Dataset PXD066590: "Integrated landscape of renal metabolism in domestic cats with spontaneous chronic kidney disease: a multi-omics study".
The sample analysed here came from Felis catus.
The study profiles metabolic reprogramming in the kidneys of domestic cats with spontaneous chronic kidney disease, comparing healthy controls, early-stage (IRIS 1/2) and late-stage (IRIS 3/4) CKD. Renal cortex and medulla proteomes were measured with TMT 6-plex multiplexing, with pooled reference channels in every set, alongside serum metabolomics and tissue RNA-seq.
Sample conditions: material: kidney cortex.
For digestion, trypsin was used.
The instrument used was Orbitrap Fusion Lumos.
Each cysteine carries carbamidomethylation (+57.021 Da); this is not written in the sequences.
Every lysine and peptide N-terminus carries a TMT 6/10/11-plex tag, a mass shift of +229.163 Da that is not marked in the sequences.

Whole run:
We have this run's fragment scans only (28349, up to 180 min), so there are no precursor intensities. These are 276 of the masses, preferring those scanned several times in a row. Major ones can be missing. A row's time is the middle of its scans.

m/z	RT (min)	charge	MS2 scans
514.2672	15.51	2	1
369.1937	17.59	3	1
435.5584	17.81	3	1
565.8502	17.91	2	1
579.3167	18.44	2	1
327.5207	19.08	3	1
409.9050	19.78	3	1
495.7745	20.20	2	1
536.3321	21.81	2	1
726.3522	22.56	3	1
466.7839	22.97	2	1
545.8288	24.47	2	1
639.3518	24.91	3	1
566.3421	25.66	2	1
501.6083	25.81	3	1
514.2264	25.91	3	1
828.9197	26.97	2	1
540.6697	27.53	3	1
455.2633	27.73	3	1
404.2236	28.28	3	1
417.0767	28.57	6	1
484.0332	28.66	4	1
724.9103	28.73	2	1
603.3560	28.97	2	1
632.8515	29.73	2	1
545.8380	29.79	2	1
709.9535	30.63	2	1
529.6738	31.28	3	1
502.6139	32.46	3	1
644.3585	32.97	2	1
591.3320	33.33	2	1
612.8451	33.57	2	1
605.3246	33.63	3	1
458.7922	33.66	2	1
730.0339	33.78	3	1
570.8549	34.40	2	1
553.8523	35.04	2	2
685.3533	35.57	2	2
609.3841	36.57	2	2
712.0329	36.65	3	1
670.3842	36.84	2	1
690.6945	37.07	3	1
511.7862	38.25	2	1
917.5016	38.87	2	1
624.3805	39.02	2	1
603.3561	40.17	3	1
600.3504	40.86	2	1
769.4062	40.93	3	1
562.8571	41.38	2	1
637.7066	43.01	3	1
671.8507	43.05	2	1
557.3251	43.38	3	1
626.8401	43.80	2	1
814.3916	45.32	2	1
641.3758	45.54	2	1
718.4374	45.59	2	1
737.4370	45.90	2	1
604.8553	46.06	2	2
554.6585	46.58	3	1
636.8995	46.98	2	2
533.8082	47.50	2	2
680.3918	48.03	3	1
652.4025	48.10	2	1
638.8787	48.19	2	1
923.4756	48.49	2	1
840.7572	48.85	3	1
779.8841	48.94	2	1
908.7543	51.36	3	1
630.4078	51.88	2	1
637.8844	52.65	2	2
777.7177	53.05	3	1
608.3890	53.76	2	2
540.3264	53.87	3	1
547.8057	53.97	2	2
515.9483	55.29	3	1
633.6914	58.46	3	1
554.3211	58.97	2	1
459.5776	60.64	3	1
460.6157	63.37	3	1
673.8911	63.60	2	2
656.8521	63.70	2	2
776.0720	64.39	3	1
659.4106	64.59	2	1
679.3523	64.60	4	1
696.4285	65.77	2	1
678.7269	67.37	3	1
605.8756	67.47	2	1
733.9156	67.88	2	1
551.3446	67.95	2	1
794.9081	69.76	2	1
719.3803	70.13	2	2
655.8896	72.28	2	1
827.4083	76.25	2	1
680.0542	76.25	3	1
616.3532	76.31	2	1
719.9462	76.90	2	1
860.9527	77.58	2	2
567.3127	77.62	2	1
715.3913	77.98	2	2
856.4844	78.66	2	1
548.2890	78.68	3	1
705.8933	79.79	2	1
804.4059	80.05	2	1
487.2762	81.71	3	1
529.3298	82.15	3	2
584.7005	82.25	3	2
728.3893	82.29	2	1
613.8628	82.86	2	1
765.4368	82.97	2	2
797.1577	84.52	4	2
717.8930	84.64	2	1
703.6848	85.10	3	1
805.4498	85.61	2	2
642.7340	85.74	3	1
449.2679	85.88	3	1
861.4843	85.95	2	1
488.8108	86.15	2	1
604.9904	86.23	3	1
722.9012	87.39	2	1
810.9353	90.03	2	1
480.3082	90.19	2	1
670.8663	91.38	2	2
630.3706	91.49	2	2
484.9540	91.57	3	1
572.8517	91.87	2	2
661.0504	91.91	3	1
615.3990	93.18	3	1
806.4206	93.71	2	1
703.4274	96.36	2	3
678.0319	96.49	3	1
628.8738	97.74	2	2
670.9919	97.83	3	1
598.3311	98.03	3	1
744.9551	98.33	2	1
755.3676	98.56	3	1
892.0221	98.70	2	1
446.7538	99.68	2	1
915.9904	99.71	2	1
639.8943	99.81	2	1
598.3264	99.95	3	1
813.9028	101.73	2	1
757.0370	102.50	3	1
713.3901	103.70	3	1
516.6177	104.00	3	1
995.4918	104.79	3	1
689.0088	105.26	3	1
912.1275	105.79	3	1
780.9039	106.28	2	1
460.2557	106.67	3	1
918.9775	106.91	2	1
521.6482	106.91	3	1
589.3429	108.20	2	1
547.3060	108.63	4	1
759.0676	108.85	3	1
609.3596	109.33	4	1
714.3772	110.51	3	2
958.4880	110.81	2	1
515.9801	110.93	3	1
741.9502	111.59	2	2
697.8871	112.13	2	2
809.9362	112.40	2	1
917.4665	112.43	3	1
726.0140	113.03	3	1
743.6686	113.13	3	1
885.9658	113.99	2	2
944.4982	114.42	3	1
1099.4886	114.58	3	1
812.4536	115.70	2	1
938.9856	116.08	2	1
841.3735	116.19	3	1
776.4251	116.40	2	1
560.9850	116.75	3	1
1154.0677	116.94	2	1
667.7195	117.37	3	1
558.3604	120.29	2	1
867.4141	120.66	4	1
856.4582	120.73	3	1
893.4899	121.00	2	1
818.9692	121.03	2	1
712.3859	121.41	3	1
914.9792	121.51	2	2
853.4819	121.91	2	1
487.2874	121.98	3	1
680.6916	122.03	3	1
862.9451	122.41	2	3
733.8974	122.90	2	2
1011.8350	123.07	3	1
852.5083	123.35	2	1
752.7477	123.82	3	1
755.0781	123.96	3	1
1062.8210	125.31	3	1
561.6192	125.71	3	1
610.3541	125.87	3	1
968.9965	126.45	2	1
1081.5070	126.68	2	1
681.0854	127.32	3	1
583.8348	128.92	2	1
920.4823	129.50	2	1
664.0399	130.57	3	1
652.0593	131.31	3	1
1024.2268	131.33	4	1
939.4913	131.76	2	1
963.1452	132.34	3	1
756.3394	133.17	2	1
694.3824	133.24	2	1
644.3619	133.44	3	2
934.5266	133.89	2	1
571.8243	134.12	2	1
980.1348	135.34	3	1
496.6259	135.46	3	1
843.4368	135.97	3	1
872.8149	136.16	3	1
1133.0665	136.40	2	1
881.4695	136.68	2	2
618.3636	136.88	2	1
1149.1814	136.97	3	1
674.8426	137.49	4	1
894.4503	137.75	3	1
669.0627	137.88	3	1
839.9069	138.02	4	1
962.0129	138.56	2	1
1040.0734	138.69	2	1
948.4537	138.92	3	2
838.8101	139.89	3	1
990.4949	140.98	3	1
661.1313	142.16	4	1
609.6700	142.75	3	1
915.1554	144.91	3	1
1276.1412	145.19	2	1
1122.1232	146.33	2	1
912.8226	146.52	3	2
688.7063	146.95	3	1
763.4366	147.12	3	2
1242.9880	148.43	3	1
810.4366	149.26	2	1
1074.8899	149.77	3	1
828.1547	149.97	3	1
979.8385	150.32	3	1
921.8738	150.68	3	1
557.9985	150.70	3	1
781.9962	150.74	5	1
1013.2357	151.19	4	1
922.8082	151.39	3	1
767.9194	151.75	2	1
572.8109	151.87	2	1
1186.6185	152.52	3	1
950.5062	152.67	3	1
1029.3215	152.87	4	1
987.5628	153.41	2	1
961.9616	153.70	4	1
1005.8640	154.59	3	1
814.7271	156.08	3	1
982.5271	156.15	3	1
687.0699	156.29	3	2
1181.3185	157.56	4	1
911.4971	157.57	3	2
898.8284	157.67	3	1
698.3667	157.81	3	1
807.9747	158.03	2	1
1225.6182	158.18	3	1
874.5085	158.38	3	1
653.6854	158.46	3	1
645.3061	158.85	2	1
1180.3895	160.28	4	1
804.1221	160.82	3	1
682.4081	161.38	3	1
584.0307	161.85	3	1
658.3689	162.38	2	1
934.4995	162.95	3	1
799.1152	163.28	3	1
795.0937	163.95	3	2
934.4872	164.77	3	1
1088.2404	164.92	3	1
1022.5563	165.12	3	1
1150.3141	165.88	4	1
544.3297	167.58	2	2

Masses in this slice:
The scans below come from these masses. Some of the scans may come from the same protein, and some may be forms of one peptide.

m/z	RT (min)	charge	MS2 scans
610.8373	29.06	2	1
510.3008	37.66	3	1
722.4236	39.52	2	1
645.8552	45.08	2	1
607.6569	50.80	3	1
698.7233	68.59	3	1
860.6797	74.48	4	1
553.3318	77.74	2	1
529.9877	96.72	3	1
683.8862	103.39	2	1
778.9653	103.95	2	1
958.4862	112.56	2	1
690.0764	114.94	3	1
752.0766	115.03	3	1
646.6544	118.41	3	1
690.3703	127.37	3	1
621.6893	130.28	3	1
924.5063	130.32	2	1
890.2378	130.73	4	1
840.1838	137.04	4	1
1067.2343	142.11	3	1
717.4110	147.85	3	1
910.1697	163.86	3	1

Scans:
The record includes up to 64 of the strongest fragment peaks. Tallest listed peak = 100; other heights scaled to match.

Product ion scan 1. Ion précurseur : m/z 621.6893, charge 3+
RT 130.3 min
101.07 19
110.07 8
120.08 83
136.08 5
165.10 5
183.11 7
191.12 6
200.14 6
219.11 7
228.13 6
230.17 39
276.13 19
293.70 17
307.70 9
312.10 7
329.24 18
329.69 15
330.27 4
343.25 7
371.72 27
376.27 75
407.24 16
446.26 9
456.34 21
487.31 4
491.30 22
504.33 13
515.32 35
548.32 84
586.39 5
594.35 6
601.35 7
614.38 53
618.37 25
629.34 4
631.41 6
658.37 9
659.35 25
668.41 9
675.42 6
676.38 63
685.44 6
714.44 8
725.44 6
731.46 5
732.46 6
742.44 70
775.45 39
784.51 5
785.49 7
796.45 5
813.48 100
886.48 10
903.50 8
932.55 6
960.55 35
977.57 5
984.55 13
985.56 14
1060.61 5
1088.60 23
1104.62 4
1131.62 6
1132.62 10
Ranking:
- VWVQAFQVQGDK, probability 0.99
Labelled peaks:
- y1, 376.27
- y2, 491.30
- y3, 548.32
- y4, 676.38
- y5, 775.45
- y6, 903.50
- b1, 329.24
- b2, 515.32
- b3, 614.38
- b4, 742.44
- b5, 813.48
- b6, 960.55
- b7, 1088.60
- y4-18, 658.37
- y4-17, 659.35
- y4-18^2+, 329.69
- y6-17, 886.48
- b5-17, 796.45
- a3, 586.39
- a4, 714.44
- a6, 932.55
- a7, 1060.61
- AF-28 internal, 191.12
- VQ-28 internal, 200.14
- AF internal, 219.11
- VQ internal, 228.13
- FQ internal, 276.13
- Q immonium, 101.07
- F immonium, 120.08
- intact tag, 230.17

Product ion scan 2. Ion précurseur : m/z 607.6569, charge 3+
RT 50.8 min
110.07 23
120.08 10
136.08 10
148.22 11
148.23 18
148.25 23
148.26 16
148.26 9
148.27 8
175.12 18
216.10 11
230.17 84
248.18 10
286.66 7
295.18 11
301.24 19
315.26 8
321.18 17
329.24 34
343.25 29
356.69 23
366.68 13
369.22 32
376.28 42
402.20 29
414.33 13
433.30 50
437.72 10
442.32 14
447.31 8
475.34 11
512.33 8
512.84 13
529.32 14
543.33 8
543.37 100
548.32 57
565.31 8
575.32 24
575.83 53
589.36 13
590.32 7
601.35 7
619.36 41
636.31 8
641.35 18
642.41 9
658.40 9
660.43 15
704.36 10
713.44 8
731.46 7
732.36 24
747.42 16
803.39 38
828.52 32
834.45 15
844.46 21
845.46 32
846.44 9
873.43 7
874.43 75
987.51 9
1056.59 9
Ranking:
- VENCAALSGAAN[+0.9840]GK, probability 0.99
Labelled peaks:
- y1, 376.28
- y2, 433.30
- y3, 548.32
- y4, 619.36
- y6, 747.42
- y7, 834.45
- b1, 329.24
- b4, 732.36
- b5, 803.39
- b6, 874.43
- b7, 987.51
- y4-18, 601.35
- a1, 301.24
- a4, 704.36
- a6, 846.44
- SGA internal, 216.10
- intact tag, 230.17

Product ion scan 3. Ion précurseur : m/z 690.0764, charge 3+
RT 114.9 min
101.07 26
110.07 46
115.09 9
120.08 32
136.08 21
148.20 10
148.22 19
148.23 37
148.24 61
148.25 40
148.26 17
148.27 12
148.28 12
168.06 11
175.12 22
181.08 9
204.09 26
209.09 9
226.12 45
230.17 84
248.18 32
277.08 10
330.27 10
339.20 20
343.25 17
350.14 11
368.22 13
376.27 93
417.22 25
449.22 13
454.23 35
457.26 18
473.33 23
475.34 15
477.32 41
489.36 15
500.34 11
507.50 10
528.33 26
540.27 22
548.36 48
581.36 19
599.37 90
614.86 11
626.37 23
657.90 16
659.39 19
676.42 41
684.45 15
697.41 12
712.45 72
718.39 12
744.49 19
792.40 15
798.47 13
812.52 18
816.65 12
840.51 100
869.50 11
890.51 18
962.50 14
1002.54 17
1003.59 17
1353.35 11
Ranking:
- ALNAIQPQLDVQATK, probability 0.98
Labelled peaks:
- y1, 376.27
- y2, 477.32
- y3, 548.36
- y4, 676.42
- y6, 890.51
- y7, 1003.59
- y9^2+, 614.86
- b3, 528.33
- b4, 599.37
- b5, 712.45
- b6, 840.51
- y4-17, 659.39
- b4-18, 581.36
- a3, 500.34
- a6, 812.52
- IQP internal, 339.20
- PQLD internal, 454.23
- Q immonium, 101.07
- intact tag, 230.17

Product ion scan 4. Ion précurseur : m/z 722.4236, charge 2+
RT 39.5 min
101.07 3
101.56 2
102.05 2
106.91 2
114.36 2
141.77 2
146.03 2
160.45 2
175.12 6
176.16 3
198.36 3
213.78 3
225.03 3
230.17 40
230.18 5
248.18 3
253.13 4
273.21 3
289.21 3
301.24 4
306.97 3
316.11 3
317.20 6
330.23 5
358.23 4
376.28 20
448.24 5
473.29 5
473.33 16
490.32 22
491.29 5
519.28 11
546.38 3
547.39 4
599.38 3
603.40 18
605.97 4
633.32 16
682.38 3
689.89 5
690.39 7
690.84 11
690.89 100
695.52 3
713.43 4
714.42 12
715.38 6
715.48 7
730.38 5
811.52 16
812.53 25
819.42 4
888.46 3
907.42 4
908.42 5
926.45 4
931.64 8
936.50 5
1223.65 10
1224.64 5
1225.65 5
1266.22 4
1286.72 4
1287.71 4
Ranking:
- SMANPPAAVK, probability 0.99
Labelled peaks:
- y1, 376.28
- y3, 546.38
- y6, 811.52
- b1, 317.20
- b2, 448.24
- b3, 519.28
- b4, 633.32
- a1, 289.21
- a3, 491.29
- intact tag, 230.17

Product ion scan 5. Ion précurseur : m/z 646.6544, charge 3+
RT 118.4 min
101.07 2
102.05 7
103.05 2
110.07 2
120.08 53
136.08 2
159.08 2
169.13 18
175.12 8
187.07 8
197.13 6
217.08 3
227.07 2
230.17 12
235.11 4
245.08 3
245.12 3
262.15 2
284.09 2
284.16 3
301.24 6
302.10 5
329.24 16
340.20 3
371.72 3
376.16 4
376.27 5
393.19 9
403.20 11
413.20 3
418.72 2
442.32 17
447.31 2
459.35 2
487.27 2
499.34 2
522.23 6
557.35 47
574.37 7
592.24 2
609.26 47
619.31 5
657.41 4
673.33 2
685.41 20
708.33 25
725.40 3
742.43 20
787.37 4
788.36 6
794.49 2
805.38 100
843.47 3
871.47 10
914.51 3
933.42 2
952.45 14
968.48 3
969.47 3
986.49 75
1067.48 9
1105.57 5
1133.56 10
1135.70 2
Ranking:
- VLDQGEDFPVSEMSR, probability 0.99
Labelled peaks:
- y1, 175.12
- y2, 262.15
- y3, 393.19
- y4, 522.23
- y5, 609.26
- y6, 708.33
- y7, 805.38
- y7^2+, 403.20
- y8, 952.45
- y9, 1067.48
- b1, 329.24
- b2, 442.32
- b3, 557.35
- b4, 685.41
- b5, 742.43
- b6, 871.47
- b7, 986.49
- b8, 1133.56
- y2-17, 245.12
- y3-17, 376.16
- y5-17, 592.24
- y7-18, 787.37
- y7-17, 788.36
- b5-17, 725.40
- b7-18, 968.48
- b7-17, 969.47
- a1, 301.24
- a4, 657.41
- a6, 843.47
- a8, 1105.57
- GE-28 internal, 159.08
- PV-28 internal, 169.13
- GE internal, 187.07
- PV internal, 197.13
- SE internal, 217.08
- ED-18 internal, 227.07
- ED internal, 245.08
- GED-18 internal, 284.09
- PVS internal, 284.16
- GED internal, 302.10
- PVSE internal, 413.20
- Q immonium, 101.07
- E immonium, 102.05
- F immonium, 120.08
- intact tag, 230.17

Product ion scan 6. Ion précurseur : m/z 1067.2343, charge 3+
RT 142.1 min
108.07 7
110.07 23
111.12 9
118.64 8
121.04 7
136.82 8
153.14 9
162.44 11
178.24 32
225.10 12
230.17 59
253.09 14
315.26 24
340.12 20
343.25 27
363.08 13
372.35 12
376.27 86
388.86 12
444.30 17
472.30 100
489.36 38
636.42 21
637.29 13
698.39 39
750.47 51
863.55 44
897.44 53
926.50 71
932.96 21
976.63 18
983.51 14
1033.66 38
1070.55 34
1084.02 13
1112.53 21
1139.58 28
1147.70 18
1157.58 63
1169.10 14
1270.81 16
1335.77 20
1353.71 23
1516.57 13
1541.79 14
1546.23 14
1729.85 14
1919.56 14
Ranking:
- IEPELDGSSPVTSHDASTNGLINFIK, probability 0.99
Labelled peaks:
- y1, 376.27
- y2, 489.36
- y3, 636.42
- y4, 750.47
- y5, 863.55
- y6, 976.63
- y7, 1033.66
- y8, 1147.70
- y10, 1335.77
- b1, 343.25
- b2, 472.30
- b4, 698.39
- b6, 926.50
- b7, 983.51
- b8, 1070.55
- b9, 1157.58
- b11, 1353.71
- b13, 1541.79
- b15^2+, 897.44
- b16^2+, 932.96
- b19^2+, 1084.02
- b20^2+, 1112.53
- b9-18, 1139.58
- a1, 315.26
- a2, 444.30
- SH internal, 225.10
- HD internal, 253.09
- SHD internal, 340.12
- PVTSHD internal, 637.29
- H immonium, 110.07
- intact tag, 230.17

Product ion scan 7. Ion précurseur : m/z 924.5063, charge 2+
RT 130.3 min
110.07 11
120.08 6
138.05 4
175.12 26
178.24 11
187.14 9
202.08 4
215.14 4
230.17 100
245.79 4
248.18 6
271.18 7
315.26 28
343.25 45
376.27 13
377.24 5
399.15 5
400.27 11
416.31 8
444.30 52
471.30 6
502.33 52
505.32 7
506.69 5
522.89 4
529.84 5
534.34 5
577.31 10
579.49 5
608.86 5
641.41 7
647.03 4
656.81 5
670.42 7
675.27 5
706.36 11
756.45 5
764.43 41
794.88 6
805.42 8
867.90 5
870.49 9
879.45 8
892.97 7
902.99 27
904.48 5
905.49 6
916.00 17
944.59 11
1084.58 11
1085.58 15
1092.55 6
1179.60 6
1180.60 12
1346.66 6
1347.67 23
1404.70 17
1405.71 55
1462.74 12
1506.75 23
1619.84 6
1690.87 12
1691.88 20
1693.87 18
Ranking:
- ITPQSNVDFDLTLR, probability 0.99
Labelled peaks:
- y1, 175.12
- y4, 502.33
- y6, 764.43
- y7, 879.45
- y9, 1092.55
- y10, 1179.60
- y12, 1404.70
- b1, 343.25
- b2, 444.30
- b5, 756.45
- b6, 870.49
- b8, 1084.58
- b10, 1346.66
- y2-17, 271.18
- a1, 315.26
- a2, 416.31
- F immonium, 120.08
- intact tag, 230.17
- b8 isotope, 1085.58

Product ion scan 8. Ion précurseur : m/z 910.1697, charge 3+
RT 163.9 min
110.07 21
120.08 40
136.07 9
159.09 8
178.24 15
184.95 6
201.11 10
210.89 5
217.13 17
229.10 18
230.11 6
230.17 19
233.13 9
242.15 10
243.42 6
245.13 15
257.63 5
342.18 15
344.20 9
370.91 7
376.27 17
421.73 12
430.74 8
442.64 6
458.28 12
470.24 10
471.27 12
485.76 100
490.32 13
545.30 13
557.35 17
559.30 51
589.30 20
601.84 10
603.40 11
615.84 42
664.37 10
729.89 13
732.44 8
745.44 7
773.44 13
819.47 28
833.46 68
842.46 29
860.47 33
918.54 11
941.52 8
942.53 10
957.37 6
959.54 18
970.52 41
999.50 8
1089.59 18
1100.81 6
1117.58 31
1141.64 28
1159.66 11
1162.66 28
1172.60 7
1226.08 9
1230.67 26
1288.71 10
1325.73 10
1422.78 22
Ranking:
- VEPFASVLSFPYPFVSEINK, probability 0.99
Labelled peaks:
- y1, 376.27
- y2, 490.32
- y3, 603.40
- y5, 819.47
- y6, 918.54
- y8, 1162.66
- y9, 1325.73
- y10, 1422.78
- b2, 458.28
- b5, 773.44
- b6, 860.47
- b7, 959.54
- b9, 1159.66
- b6-18, 842.46
- b7-18, 941.52
- b9-18, 1141.64
- b10-18, 1288.71
- a5, 745.44
- PFV internal, 344.20
- F immonium, 120.08
- Y immonium, 136.07
- intact tag, 230.17

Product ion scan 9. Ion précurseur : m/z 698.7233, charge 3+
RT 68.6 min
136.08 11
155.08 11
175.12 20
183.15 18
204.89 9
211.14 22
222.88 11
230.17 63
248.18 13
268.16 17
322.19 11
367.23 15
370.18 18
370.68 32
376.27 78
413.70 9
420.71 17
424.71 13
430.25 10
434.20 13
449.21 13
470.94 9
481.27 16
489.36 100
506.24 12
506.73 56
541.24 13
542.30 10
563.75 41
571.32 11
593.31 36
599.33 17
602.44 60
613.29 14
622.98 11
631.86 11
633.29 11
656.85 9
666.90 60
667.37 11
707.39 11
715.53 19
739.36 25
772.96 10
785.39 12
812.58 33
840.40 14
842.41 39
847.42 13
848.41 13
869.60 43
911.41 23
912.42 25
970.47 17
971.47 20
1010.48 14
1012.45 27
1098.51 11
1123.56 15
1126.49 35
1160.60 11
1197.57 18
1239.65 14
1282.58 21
Ranking:
- HNEETGDNVGPLIIK, probability 0.99
Labelled peaks:
- y1, 376.27
- y2, 489.36
- y3, 602.44
- y4, 715.53
- y5, 812.58
- y6, 869.60
- b1, 367.23
- b2, 481.27
- b4, 739.36
- b4^2+, 370.18
- b5, 840.40
- b5^2+, 420.71
- b6^2+, 449.21
- b7, 1012.45
- b7^2+, 506.73
- b8, 1126.49
- b8^2+, 563.75
- b9^2+, 613.29
- b10, 1282.58
- b10-17^2+, 633.29
- GP internal, 155.08
- PL-28 internal, 183.15
- PL internal, 211.14
- GPL internal, 268.16
- intact tag, 230.17

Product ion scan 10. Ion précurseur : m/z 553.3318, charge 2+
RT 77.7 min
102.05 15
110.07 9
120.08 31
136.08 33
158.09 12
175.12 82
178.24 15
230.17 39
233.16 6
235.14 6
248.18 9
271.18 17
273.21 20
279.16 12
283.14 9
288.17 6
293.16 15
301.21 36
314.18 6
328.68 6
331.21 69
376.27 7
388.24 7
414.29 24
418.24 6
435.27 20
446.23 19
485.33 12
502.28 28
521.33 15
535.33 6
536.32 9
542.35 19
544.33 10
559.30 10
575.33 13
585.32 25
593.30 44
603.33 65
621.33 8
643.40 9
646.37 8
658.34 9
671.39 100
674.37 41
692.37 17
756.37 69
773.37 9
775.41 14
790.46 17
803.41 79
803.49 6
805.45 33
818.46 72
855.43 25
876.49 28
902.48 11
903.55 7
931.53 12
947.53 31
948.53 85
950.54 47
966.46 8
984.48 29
Ranking:
- ALAGEFIR, probability 0.99
Labelled peaks:
- y1, 175.12
- y3, 435.27
- y5, 621.33
- y6, 692.37
- y7, 805.45
- b1, 301.21
- b2, 414.29
- b3, 485.33
- b4, 542.35
- b5, 671.39
- b6, 818.46
- b7, 931.53
- y1-17, 158.09
- y2-17, 271.18
- y3-17, 418.24
- y5-18, 603.33
- y6-18, 674.37
- a1, 273.21
- a5, 643.40
- a6, 790.46
- a7, 903.55
- precursor-18^2+, 544.33
- E immonium, 102.05
- F immonium, 120.08
- intact tag, 230.17

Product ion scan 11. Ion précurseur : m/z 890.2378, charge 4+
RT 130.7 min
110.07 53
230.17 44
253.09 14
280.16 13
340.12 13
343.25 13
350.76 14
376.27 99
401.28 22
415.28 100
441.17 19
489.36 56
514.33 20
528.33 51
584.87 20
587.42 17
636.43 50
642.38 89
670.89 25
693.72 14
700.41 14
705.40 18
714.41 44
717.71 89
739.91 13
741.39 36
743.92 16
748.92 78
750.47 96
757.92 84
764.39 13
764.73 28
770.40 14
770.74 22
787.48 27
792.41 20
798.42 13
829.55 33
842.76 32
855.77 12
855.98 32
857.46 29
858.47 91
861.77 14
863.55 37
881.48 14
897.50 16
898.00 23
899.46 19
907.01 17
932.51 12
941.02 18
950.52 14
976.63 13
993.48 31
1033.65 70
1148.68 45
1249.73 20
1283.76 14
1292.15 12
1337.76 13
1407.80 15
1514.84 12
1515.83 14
Against scan 6, the neutral mass is about 358.24 Da heavier. Recurring here: scan 6's y1, y2, y3, y4, y5, y6 and y7.
Ranking:
- KIEPELDGSSPVTSHDASTN[+0.9840]GLINFIK, probability 0.99
Labelled peaks:
- y1, 376.27
- y2, 489.36
- y3, 636.43
- y4, 750.47
- y5, 863.55
- y6, 976.63
- y7, 1033.65
- y8, 1148.68
- y9, 1249.73
- y11, 1407.80
- b1, 587.42
- b2^2+, 350.76
- b3, 829.55
- b3^2+, 415.28
- b5^2+, 528.33
- b6^2+, 584.87
- b7, 1283.76
- b7^2+, 642.38
- b8^2+, 670.89
- b9^2+, 714.41
- b10, 1514.84
- b10^2+, 757.92
- b12^2+, 855.98
- b16^3+, 717.71
- b17^3+, 741.39
- b18^3+, 770.40
- b9-18^2+, 705.40
- b10-18^2+, 748.92
- b13-18^2+, 897.50
- b13-17^2+, 898.00
- b14-18^2+, 941.02
- HD internal, 253.09
- SHD internal, 340.12
- TSHD internal, 441.17
- H immonium, 110.07
- intact tag, 230.17
- b18^3+ isotope, 770.74
- b10 isotope, 1515.83

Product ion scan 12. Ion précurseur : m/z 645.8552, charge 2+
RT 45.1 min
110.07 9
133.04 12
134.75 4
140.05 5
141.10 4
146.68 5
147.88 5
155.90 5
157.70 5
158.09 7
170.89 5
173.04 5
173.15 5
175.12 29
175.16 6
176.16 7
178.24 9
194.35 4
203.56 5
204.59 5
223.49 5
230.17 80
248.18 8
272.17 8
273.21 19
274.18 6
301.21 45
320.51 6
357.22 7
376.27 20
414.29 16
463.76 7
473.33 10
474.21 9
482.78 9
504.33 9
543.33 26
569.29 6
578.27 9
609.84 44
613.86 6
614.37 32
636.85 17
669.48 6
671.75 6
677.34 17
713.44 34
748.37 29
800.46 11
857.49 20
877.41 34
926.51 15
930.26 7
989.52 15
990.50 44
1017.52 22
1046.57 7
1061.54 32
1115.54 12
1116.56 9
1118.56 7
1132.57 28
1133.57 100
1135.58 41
Ranking:
- ALEAVSGCVR, probability 0.99
Labelled peaks:
- y1, 175.12
- y2, 274.18
- y5, 578.27
- y6, 677.34
- y7, 748.37
- y8, 877.41
- y9, 990.50
- b1, 301.21
- b2, 414.29
- b3, 543.33
- b4, 614.37
- b5, 713.44
- b6, 800.46
- b7, 857.49
- b8, 1017.52
- y1-17, 158.09
- y4-17, 474.21
- a1, 273.21
- a8, 989.52
- precursor-18^2+, 636.85
- C(cam) immonium, 133.04
- intact tag, 230.17

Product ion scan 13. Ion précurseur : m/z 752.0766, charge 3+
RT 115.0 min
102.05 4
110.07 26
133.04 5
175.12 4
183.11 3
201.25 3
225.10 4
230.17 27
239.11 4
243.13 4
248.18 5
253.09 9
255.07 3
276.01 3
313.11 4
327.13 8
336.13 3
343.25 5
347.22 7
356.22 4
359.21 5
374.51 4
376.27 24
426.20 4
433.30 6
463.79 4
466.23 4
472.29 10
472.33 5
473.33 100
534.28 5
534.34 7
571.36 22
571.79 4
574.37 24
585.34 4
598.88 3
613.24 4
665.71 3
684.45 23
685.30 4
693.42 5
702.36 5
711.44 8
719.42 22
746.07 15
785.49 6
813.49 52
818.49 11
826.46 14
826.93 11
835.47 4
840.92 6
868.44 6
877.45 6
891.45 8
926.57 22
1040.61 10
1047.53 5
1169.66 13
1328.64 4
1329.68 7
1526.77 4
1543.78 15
Ranking:
- LEVLELNECVDHTPK, probability 0.99
Labelled peaks:
- y1, 376.27
- y2, 473.33
- y3, 574.37
- y4, 711.44
- y4^2+, 356.22
- y5, 826.46
- y9, 1328.64
- b1, 343.25
- b2, 472.29
- b3, 571.36
- b4, 684.45
- b5, 813.49
- b6, 926.57
- b7, 1040.61
- b8, 1169.66
- b9, 1329.68
- b11, 1543.78
- b12^2+, 840.92
- b13^2+, 891.45
- y4-18, 693.42
- y4-18^2+, 347.22
- y7-18^2+, 534.28
- b11-17, 1526.77
- a5, 785.49
- precursor-18^3+, 746.07
- DH-28 internal, 225.10
- HT internal, 239.11
- LE internal, 243.13
- DH internal, 253.09
- E immonium, 102.05
- H immonium, 110.07
- C(cam) immonium, 133.04
- intact tag, 230.17

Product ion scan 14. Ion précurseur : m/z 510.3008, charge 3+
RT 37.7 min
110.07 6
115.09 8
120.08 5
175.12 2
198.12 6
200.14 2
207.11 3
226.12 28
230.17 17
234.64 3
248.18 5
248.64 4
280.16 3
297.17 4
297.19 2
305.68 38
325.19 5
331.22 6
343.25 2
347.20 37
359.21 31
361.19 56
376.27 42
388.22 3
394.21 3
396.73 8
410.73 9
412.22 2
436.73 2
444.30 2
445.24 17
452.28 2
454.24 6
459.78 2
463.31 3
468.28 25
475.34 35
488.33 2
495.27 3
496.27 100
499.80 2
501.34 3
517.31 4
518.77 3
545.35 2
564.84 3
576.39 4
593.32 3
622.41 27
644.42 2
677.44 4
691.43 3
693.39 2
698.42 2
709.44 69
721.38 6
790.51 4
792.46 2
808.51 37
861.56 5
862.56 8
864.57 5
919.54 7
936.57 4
Ranking:
- EHPQVSFVK, probability 0.99
Labelled peaks:
- y1, 376.27
- y2, 475.34
- y3, 622.41
- y4, 709.44
- y5, 808.51
- y6, 936.57
- y7^2+, 517.31
- b1, 359.21
- b2, 496.27
- b2^2+, 248.64
- b3, 593.32
- b3^2+, 297.17
- b4, 721.38
- b4^2+, 361.19
- b5^2+, 410.73
- b6^2+, 454.24
- y4-18, 691.43
- y6-17, 919.54
- y6-18^2+, 459.78
- b6-18^2+, 445.24
- b7-18^2+, 518.77
- a1, 331.22
- a2, 468.28
- a4, 693.39
- PQ-28 internal, 198.12
- PQ internal, 226.12
- PQV internal, 325.19
- PQVS internal, 412.22
- H immonium, 110.07
- F immonium, 120.08
- intact tag, 230.17

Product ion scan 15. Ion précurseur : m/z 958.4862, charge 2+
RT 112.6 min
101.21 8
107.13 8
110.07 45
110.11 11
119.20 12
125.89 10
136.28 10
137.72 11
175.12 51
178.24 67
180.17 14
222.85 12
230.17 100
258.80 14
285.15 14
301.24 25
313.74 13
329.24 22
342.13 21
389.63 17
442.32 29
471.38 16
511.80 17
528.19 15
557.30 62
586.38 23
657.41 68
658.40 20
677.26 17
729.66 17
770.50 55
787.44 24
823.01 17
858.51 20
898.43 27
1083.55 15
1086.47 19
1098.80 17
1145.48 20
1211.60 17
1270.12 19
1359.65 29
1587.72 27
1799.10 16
Ranking:
- VLESLSCPEDVAPDR, probability 0.99
Labelled peaks:
- y1, 175.12
- y5, 557.30
- y8, 898.43
- y10, 1145.48
- y14, 1587.72
- b1, 329.24
- b2, 442.32
- b4, 658.40
- b6, 858.51
- b10, 1359.65
- a1, 301.24
- PED internal, 342.13
- intact tag, 230.17

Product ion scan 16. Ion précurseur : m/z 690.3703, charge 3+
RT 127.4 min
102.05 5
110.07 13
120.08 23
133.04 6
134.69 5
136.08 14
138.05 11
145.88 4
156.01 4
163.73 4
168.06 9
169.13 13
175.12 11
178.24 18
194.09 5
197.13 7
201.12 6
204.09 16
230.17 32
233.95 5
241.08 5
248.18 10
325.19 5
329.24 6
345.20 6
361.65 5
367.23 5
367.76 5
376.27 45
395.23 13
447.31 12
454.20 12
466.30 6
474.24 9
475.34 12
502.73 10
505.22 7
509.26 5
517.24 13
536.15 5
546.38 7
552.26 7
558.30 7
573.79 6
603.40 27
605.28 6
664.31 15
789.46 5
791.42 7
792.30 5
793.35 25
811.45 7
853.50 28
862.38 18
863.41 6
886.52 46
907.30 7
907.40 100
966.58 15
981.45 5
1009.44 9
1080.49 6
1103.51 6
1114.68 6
Ranking:
- DGDFENPVLYSGAVK, probability 0.99
Labelled peaks:
- y1, 376.27
- y2, 475.34
- y3, 546.38
- y4, 603.40
- y6, 853.50
- y7, 966.58
- b1, 345.20
- b3, 517.24
- b4, 664.31
- b5, 793.35
- b6, 907.40
- b8, 1103.51
- PV-28 internal, 169.13
- PV internal, 197.13
- E immonium, 102.05
- F immonium, 120.08
- Y immonium, 136.08
- intact tag, 230.17

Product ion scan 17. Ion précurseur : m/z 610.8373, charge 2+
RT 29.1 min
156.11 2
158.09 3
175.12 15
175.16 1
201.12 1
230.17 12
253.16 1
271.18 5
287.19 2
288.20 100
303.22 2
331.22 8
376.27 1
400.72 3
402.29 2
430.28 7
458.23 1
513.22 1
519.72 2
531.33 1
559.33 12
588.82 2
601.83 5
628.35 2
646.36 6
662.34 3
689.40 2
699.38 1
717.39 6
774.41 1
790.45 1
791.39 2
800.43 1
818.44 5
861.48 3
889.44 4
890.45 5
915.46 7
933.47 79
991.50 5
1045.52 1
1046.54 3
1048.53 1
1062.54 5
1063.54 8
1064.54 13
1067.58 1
Ranking:
- TVESATDIR, probability 0.99
Labelled peaks:
- y1, 175.12
- y2, 288.20
- y6, 662.34
- y7, 791.39
- y8, 890.45
- b1, 331.22
- b2, 430.28
- b3, 559.33
- b4, 646.36
- b5, 717.39
- b6, 818.44
- b7, 933.47
- y1-17, 158.09
- y2-17, 271.18
- b4-18, 628.35
- b5-18, 699.38
- b6-18, 800.43
- b7-18, 915.46
- a1, 303.22
- a2, 402.29
- a3, 531.33
- a5, 689.40
- a6, 790.45
- precursor-18^2+, 601.83
- intact tag, 230.17

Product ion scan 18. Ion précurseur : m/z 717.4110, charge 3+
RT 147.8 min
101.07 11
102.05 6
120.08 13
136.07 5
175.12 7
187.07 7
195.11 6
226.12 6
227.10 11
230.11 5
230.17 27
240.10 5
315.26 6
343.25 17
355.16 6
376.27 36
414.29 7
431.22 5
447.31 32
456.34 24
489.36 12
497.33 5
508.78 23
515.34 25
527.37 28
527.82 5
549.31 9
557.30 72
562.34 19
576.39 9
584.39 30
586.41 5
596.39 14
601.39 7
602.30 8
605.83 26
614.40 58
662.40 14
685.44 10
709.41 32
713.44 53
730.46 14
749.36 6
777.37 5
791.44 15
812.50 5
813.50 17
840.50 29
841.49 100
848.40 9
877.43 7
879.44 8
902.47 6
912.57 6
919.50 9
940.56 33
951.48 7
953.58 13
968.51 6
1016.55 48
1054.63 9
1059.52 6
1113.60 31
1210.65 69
Ranking:
- LLAGEQVPPPQELGGLFR, probability 0.99
Labelled peaks:
- y1, 175.12
- y5, 549.31
- y6, 662.40
- y7, 791.44
- y8, 919.50
- y9, 1016.55
- y9^2+, 508.78
- y10, 1113.60
- y10^2+, 557.30
- y11, 1210.65
- y11^2+, 605.83
- b1, 343.25
- b2, 456.34
- b3, 527.37
- b4, 584.39
- b5, 713.44
- b6, 841.49
- b7, 940.56
- y8-17, 902.47
- a1, 315.26
- a5, 685.44
- a6, 813.50
- a7, 912.57
- GE internal, 187.07
- PP internal, 195.11
- PQ internal, 226.12
- PQE internal, 355.16
- Q immonium, 101.07
- E immonium, 102.05
- F immonium, 120.08
- intact tag, 230.17

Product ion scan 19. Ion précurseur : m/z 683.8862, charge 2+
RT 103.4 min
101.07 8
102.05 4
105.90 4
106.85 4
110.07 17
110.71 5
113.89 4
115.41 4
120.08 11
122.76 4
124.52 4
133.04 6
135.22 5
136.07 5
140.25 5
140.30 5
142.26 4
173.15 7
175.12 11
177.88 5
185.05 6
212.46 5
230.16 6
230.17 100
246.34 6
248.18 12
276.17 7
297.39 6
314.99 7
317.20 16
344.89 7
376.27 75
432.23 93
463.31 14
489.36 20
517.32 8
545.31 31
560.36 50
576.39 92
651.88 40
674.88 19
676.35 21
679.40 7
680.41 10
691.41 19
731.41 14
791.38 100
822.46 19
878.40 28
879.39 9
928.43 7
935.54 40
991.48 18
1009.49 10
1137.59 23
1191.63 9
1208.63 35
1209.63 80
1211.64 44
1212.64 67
Ranking:
- SDIMDSLK, probability 0.99
Labelled peaks:
- y1, 376.27
- y2, 489.36
- y3, 576.39
- y4, 691.41
- y5, 822.46
- y6, 935.54
- b1, 317.20
- b2, 432.23
- b3, 545.31
- b4, 676.35
- b5, 791.38
- b6, 878.40
- b7, 991.48
- a3, 517.32
- precursor-18^2+, 674.88
- intact tag, 230.17

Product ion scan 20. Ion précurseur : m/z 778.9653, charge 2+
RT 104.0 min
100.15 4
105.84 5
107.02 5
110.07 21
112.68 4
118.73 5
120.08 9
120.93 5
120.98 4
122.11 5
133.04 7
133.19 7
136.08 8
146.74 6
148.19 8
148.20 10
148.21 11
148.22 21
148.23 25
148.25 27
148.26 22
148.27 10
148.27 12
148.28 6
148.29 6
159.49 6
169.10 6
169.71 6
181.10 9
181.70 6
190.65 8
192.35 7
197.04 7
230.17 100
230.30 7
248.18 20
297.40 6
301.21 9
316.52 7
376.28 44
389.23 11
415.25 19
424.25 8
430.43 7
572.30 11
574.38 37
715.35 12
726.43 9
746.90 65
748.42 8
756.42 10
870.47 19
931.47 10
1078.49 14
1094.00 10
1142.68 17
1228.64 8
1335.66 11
Ranking:
- ANPMLNLPTK, probability 0.99
Labelled peaks:
- y1, 376.28
- y3, 574.38
- y8, 1142.68
- b1, 301.21
- b2, 415.25
- b5, 756.42
- b6, 870.47
- intact tag, 230.17

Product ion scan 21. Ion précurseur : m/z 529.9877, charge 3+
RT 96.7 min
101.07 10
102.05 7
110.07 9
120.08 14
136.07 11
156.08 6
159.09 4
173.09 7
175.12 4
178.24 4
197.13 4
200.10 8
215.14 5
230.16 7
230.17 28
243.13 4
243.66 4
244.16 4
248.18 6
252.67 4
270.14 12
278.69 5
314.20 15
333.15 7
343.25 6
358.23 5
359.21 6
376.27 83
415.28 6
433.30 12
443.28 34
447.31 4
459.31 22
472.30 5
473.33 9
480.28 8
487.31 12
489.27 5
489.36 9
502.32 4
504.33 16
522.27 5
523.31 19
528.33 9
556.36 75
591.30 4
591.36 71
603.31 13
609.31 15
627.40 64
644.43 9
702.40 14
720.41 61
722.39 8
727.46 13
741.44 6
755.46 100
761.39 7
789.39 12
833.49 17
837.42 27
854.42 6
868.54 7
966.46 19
Ranking:
- GGVLAQIESQK, probability 0.99
Labelled peaks:
- y1, 376.27
- y2, 504.33
- y2^2+, 252.67
- y3, 591.36
- y4, 720.41
- y5, 833.49
- b3, 443.28
- b4, 556.36
- b5, 627.40
- b6, 755.46
- b7, 868.54
- y2-17, 487.31
- y2-17^2+, 244.16
- y4-18, 702.40
- a3, 415.28
- a6, 727.46
- AQ internal, 200.10
- IE-28 internal, 215.14
- IE internal, 243.13
- Q immonium, 101.07
- E immonium, 102.05
- intact tag, 230.17

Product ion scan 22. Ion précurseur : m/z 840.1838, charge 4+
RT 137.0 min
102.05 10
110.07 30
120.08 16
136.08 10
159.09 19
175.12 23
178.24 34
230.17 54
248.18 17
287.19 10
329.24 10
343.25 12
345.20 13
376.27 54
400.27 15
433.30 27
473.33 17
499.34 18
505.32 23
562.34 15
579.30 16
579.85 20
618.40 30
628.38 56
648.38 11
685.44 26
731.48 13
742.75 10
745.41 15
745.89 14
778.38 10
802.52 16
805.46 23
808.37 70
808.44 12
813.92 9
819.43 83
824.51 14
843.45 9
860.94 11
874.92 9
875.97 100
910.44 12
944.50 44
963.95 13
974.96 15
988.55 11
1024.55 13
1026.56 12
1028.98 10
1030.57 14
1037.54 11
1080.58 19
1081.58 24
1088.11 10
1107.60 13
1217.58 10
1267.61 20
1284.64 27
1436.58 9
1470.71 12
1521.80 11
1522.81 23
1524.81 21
Ranking:
- VAVEPVSDEEWHLFCGDRVEVLEGK, probability 0.99
Labelled peaks:
- y1, 376.27
- y2, 433.30
- y3, 562.34
- y8^2+, 579.85
- y11^2+, 745.89
- y12^2+, 819.43
- y13^2+, 875.97
- y14^2+, 944.50
- y15^2+, 1037.54
- y19^2+, 1267.61
- b1, 329.24
- b2, 400.27
- b3, 499.34
- b4, 628.38
- b6, 824.51
- b8, 1026.56
- b10, 1284.64
- b11, 1470.71
- b13^2+, 860.94
- E immonium, 102.05
- H immonium, 110.07
- F immonium, 120.08
- W immonium, 159.09
- intact tag, 230.17

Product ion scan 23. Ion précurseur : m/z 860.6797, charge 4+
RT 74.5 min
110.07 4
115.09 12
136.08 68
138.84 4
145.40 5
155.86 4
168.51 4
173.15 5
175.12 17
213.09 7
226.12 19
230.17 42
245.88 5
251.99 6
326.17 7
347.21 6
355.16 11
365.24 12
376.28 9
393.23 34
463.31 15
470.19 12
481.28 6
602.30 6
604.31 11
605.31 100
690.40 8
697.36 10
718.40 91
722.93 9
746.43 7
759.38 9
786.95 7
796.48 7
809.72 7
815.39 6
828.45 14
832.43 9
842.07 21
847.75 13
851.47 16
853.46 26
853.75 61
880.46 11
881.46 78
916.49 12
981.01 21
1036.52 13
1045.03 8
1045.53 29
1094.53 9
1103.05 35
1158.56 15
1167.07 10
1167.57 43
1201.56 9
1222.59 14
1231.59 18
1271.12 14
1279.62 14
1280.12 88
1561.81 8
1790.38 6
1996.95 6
Ranking:
- YPDLYPQEDEEEEEEEKKPAER, probability 0.99
Labelled peaks:
- y1, 175.12
- y8^2+, 722.93
- y11^2+, 916.49
- y12^2+, 981.01
- y13^2+, 1045.53
- y13^3+, 697.36
- y14^2+, 1103.05
- y15^2+, 1167.57
- y16^2+, 1231.59
- y17^2+, 1280.12
- y17^3+, 853.75
- b1, 393.23
- b3, 605.31
- b4, 718.40
- b5, 881.46
- y13-18^2+, 1036.52
- y14-17^2+, 1094.53
- y15-18^2+, 1158.56
- y16-18^2+, 1222.59
- y17-18^2+, 1271.12
- a1, 365.24
- a4, 690.40
- a5, 853.46
- PD internal, 213.09
- PQ internal, 226.12
- PDL internal, 326.17
- PQE internal, 355.16
- PQED internal, 470.19
- Y immonium, 136.08
- intact tag, 230.17

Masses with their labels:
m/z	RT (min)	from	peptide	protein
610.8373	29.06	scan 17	TVESATDIR	LAMP1
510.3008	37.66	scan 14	EHPQVSFVK	GLRX3
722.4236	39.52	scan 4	SMANPPAAVK	DYNC1H1
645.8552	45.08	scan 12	ALEAVSGCVR	MARS2
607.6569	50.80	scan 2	VENCAALSGAAN[+0.9840]GK	CLEC3B
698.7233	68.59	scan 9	HNEETGDNVGPLIIK	CISD1
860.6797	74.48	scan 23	YPDLYPQEDEEEEEEEKKPAER	CHCHD4
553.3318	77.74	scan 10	ALAGEFIR	ERP29
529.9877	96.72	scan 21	GGVLAQIESQK	CLEC18A
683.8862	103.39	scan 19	SDIMDSLK	UGT3A2
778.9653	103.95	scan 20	ANPMLNLPTK	CDHR2
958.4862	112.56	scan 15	VLESLSCPEDVAPDR	H6PD
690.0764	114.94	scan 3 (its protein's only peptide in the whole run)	ALNAIQPQLDVQATK	LIPT1 (rests on one peptide)
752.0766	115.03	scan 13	LEVLELNECVDHTPK	GSTO1
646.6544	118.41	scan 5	VLDQGEDFPVSEMSR	ERP29
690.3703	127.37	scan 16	DGDFENPVLYSGAVK	ERP29
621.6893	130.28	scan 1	VWVQAFQVQGDK	LAMP1
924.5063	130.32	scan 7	ITPQSNVDFDLTLR	METTL26
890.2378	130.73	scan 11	KIEPELDGSSPVTSHDASTN[+0.9840]GLINFIK	GPI
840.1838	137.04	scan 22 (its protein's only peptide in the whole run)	VAVEPVSDEEWHLFCGDRVEVLEGK	MRPL24 (rests on one peptide)
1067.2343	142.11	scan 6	IEPELDGSSPVTSHDASTNGLINFIK	GPI
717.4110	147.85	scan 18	LLAGEQVPPPQELGGLFR	SCRN2
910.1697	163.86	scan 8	VEPFASVLSFPYPFVSEINK	MRPL1

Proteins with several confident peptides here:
- Scans 1 and 17: 2 peptides of Lysosome-associated membrane glycoprotein 1 (LAMP1, A0ABI8A9Y9). These scans cover residues 135-143 and 377-388 of its 437 residues.
- Scans 5, 10 and 16: 3 peptides of Endoplasmic reticulum resident protein 29 (ERP29, A0ABI8AEB0). These scans cover residues 123-137, 163-170 and 209-223 of its 261 residues.
- Scans 6 and 11: 2 peptides of Glucose-6-phosphate isomerase (GPI, A0ABI7XMM7). These scans cover residues 604-630 of its 638 residues.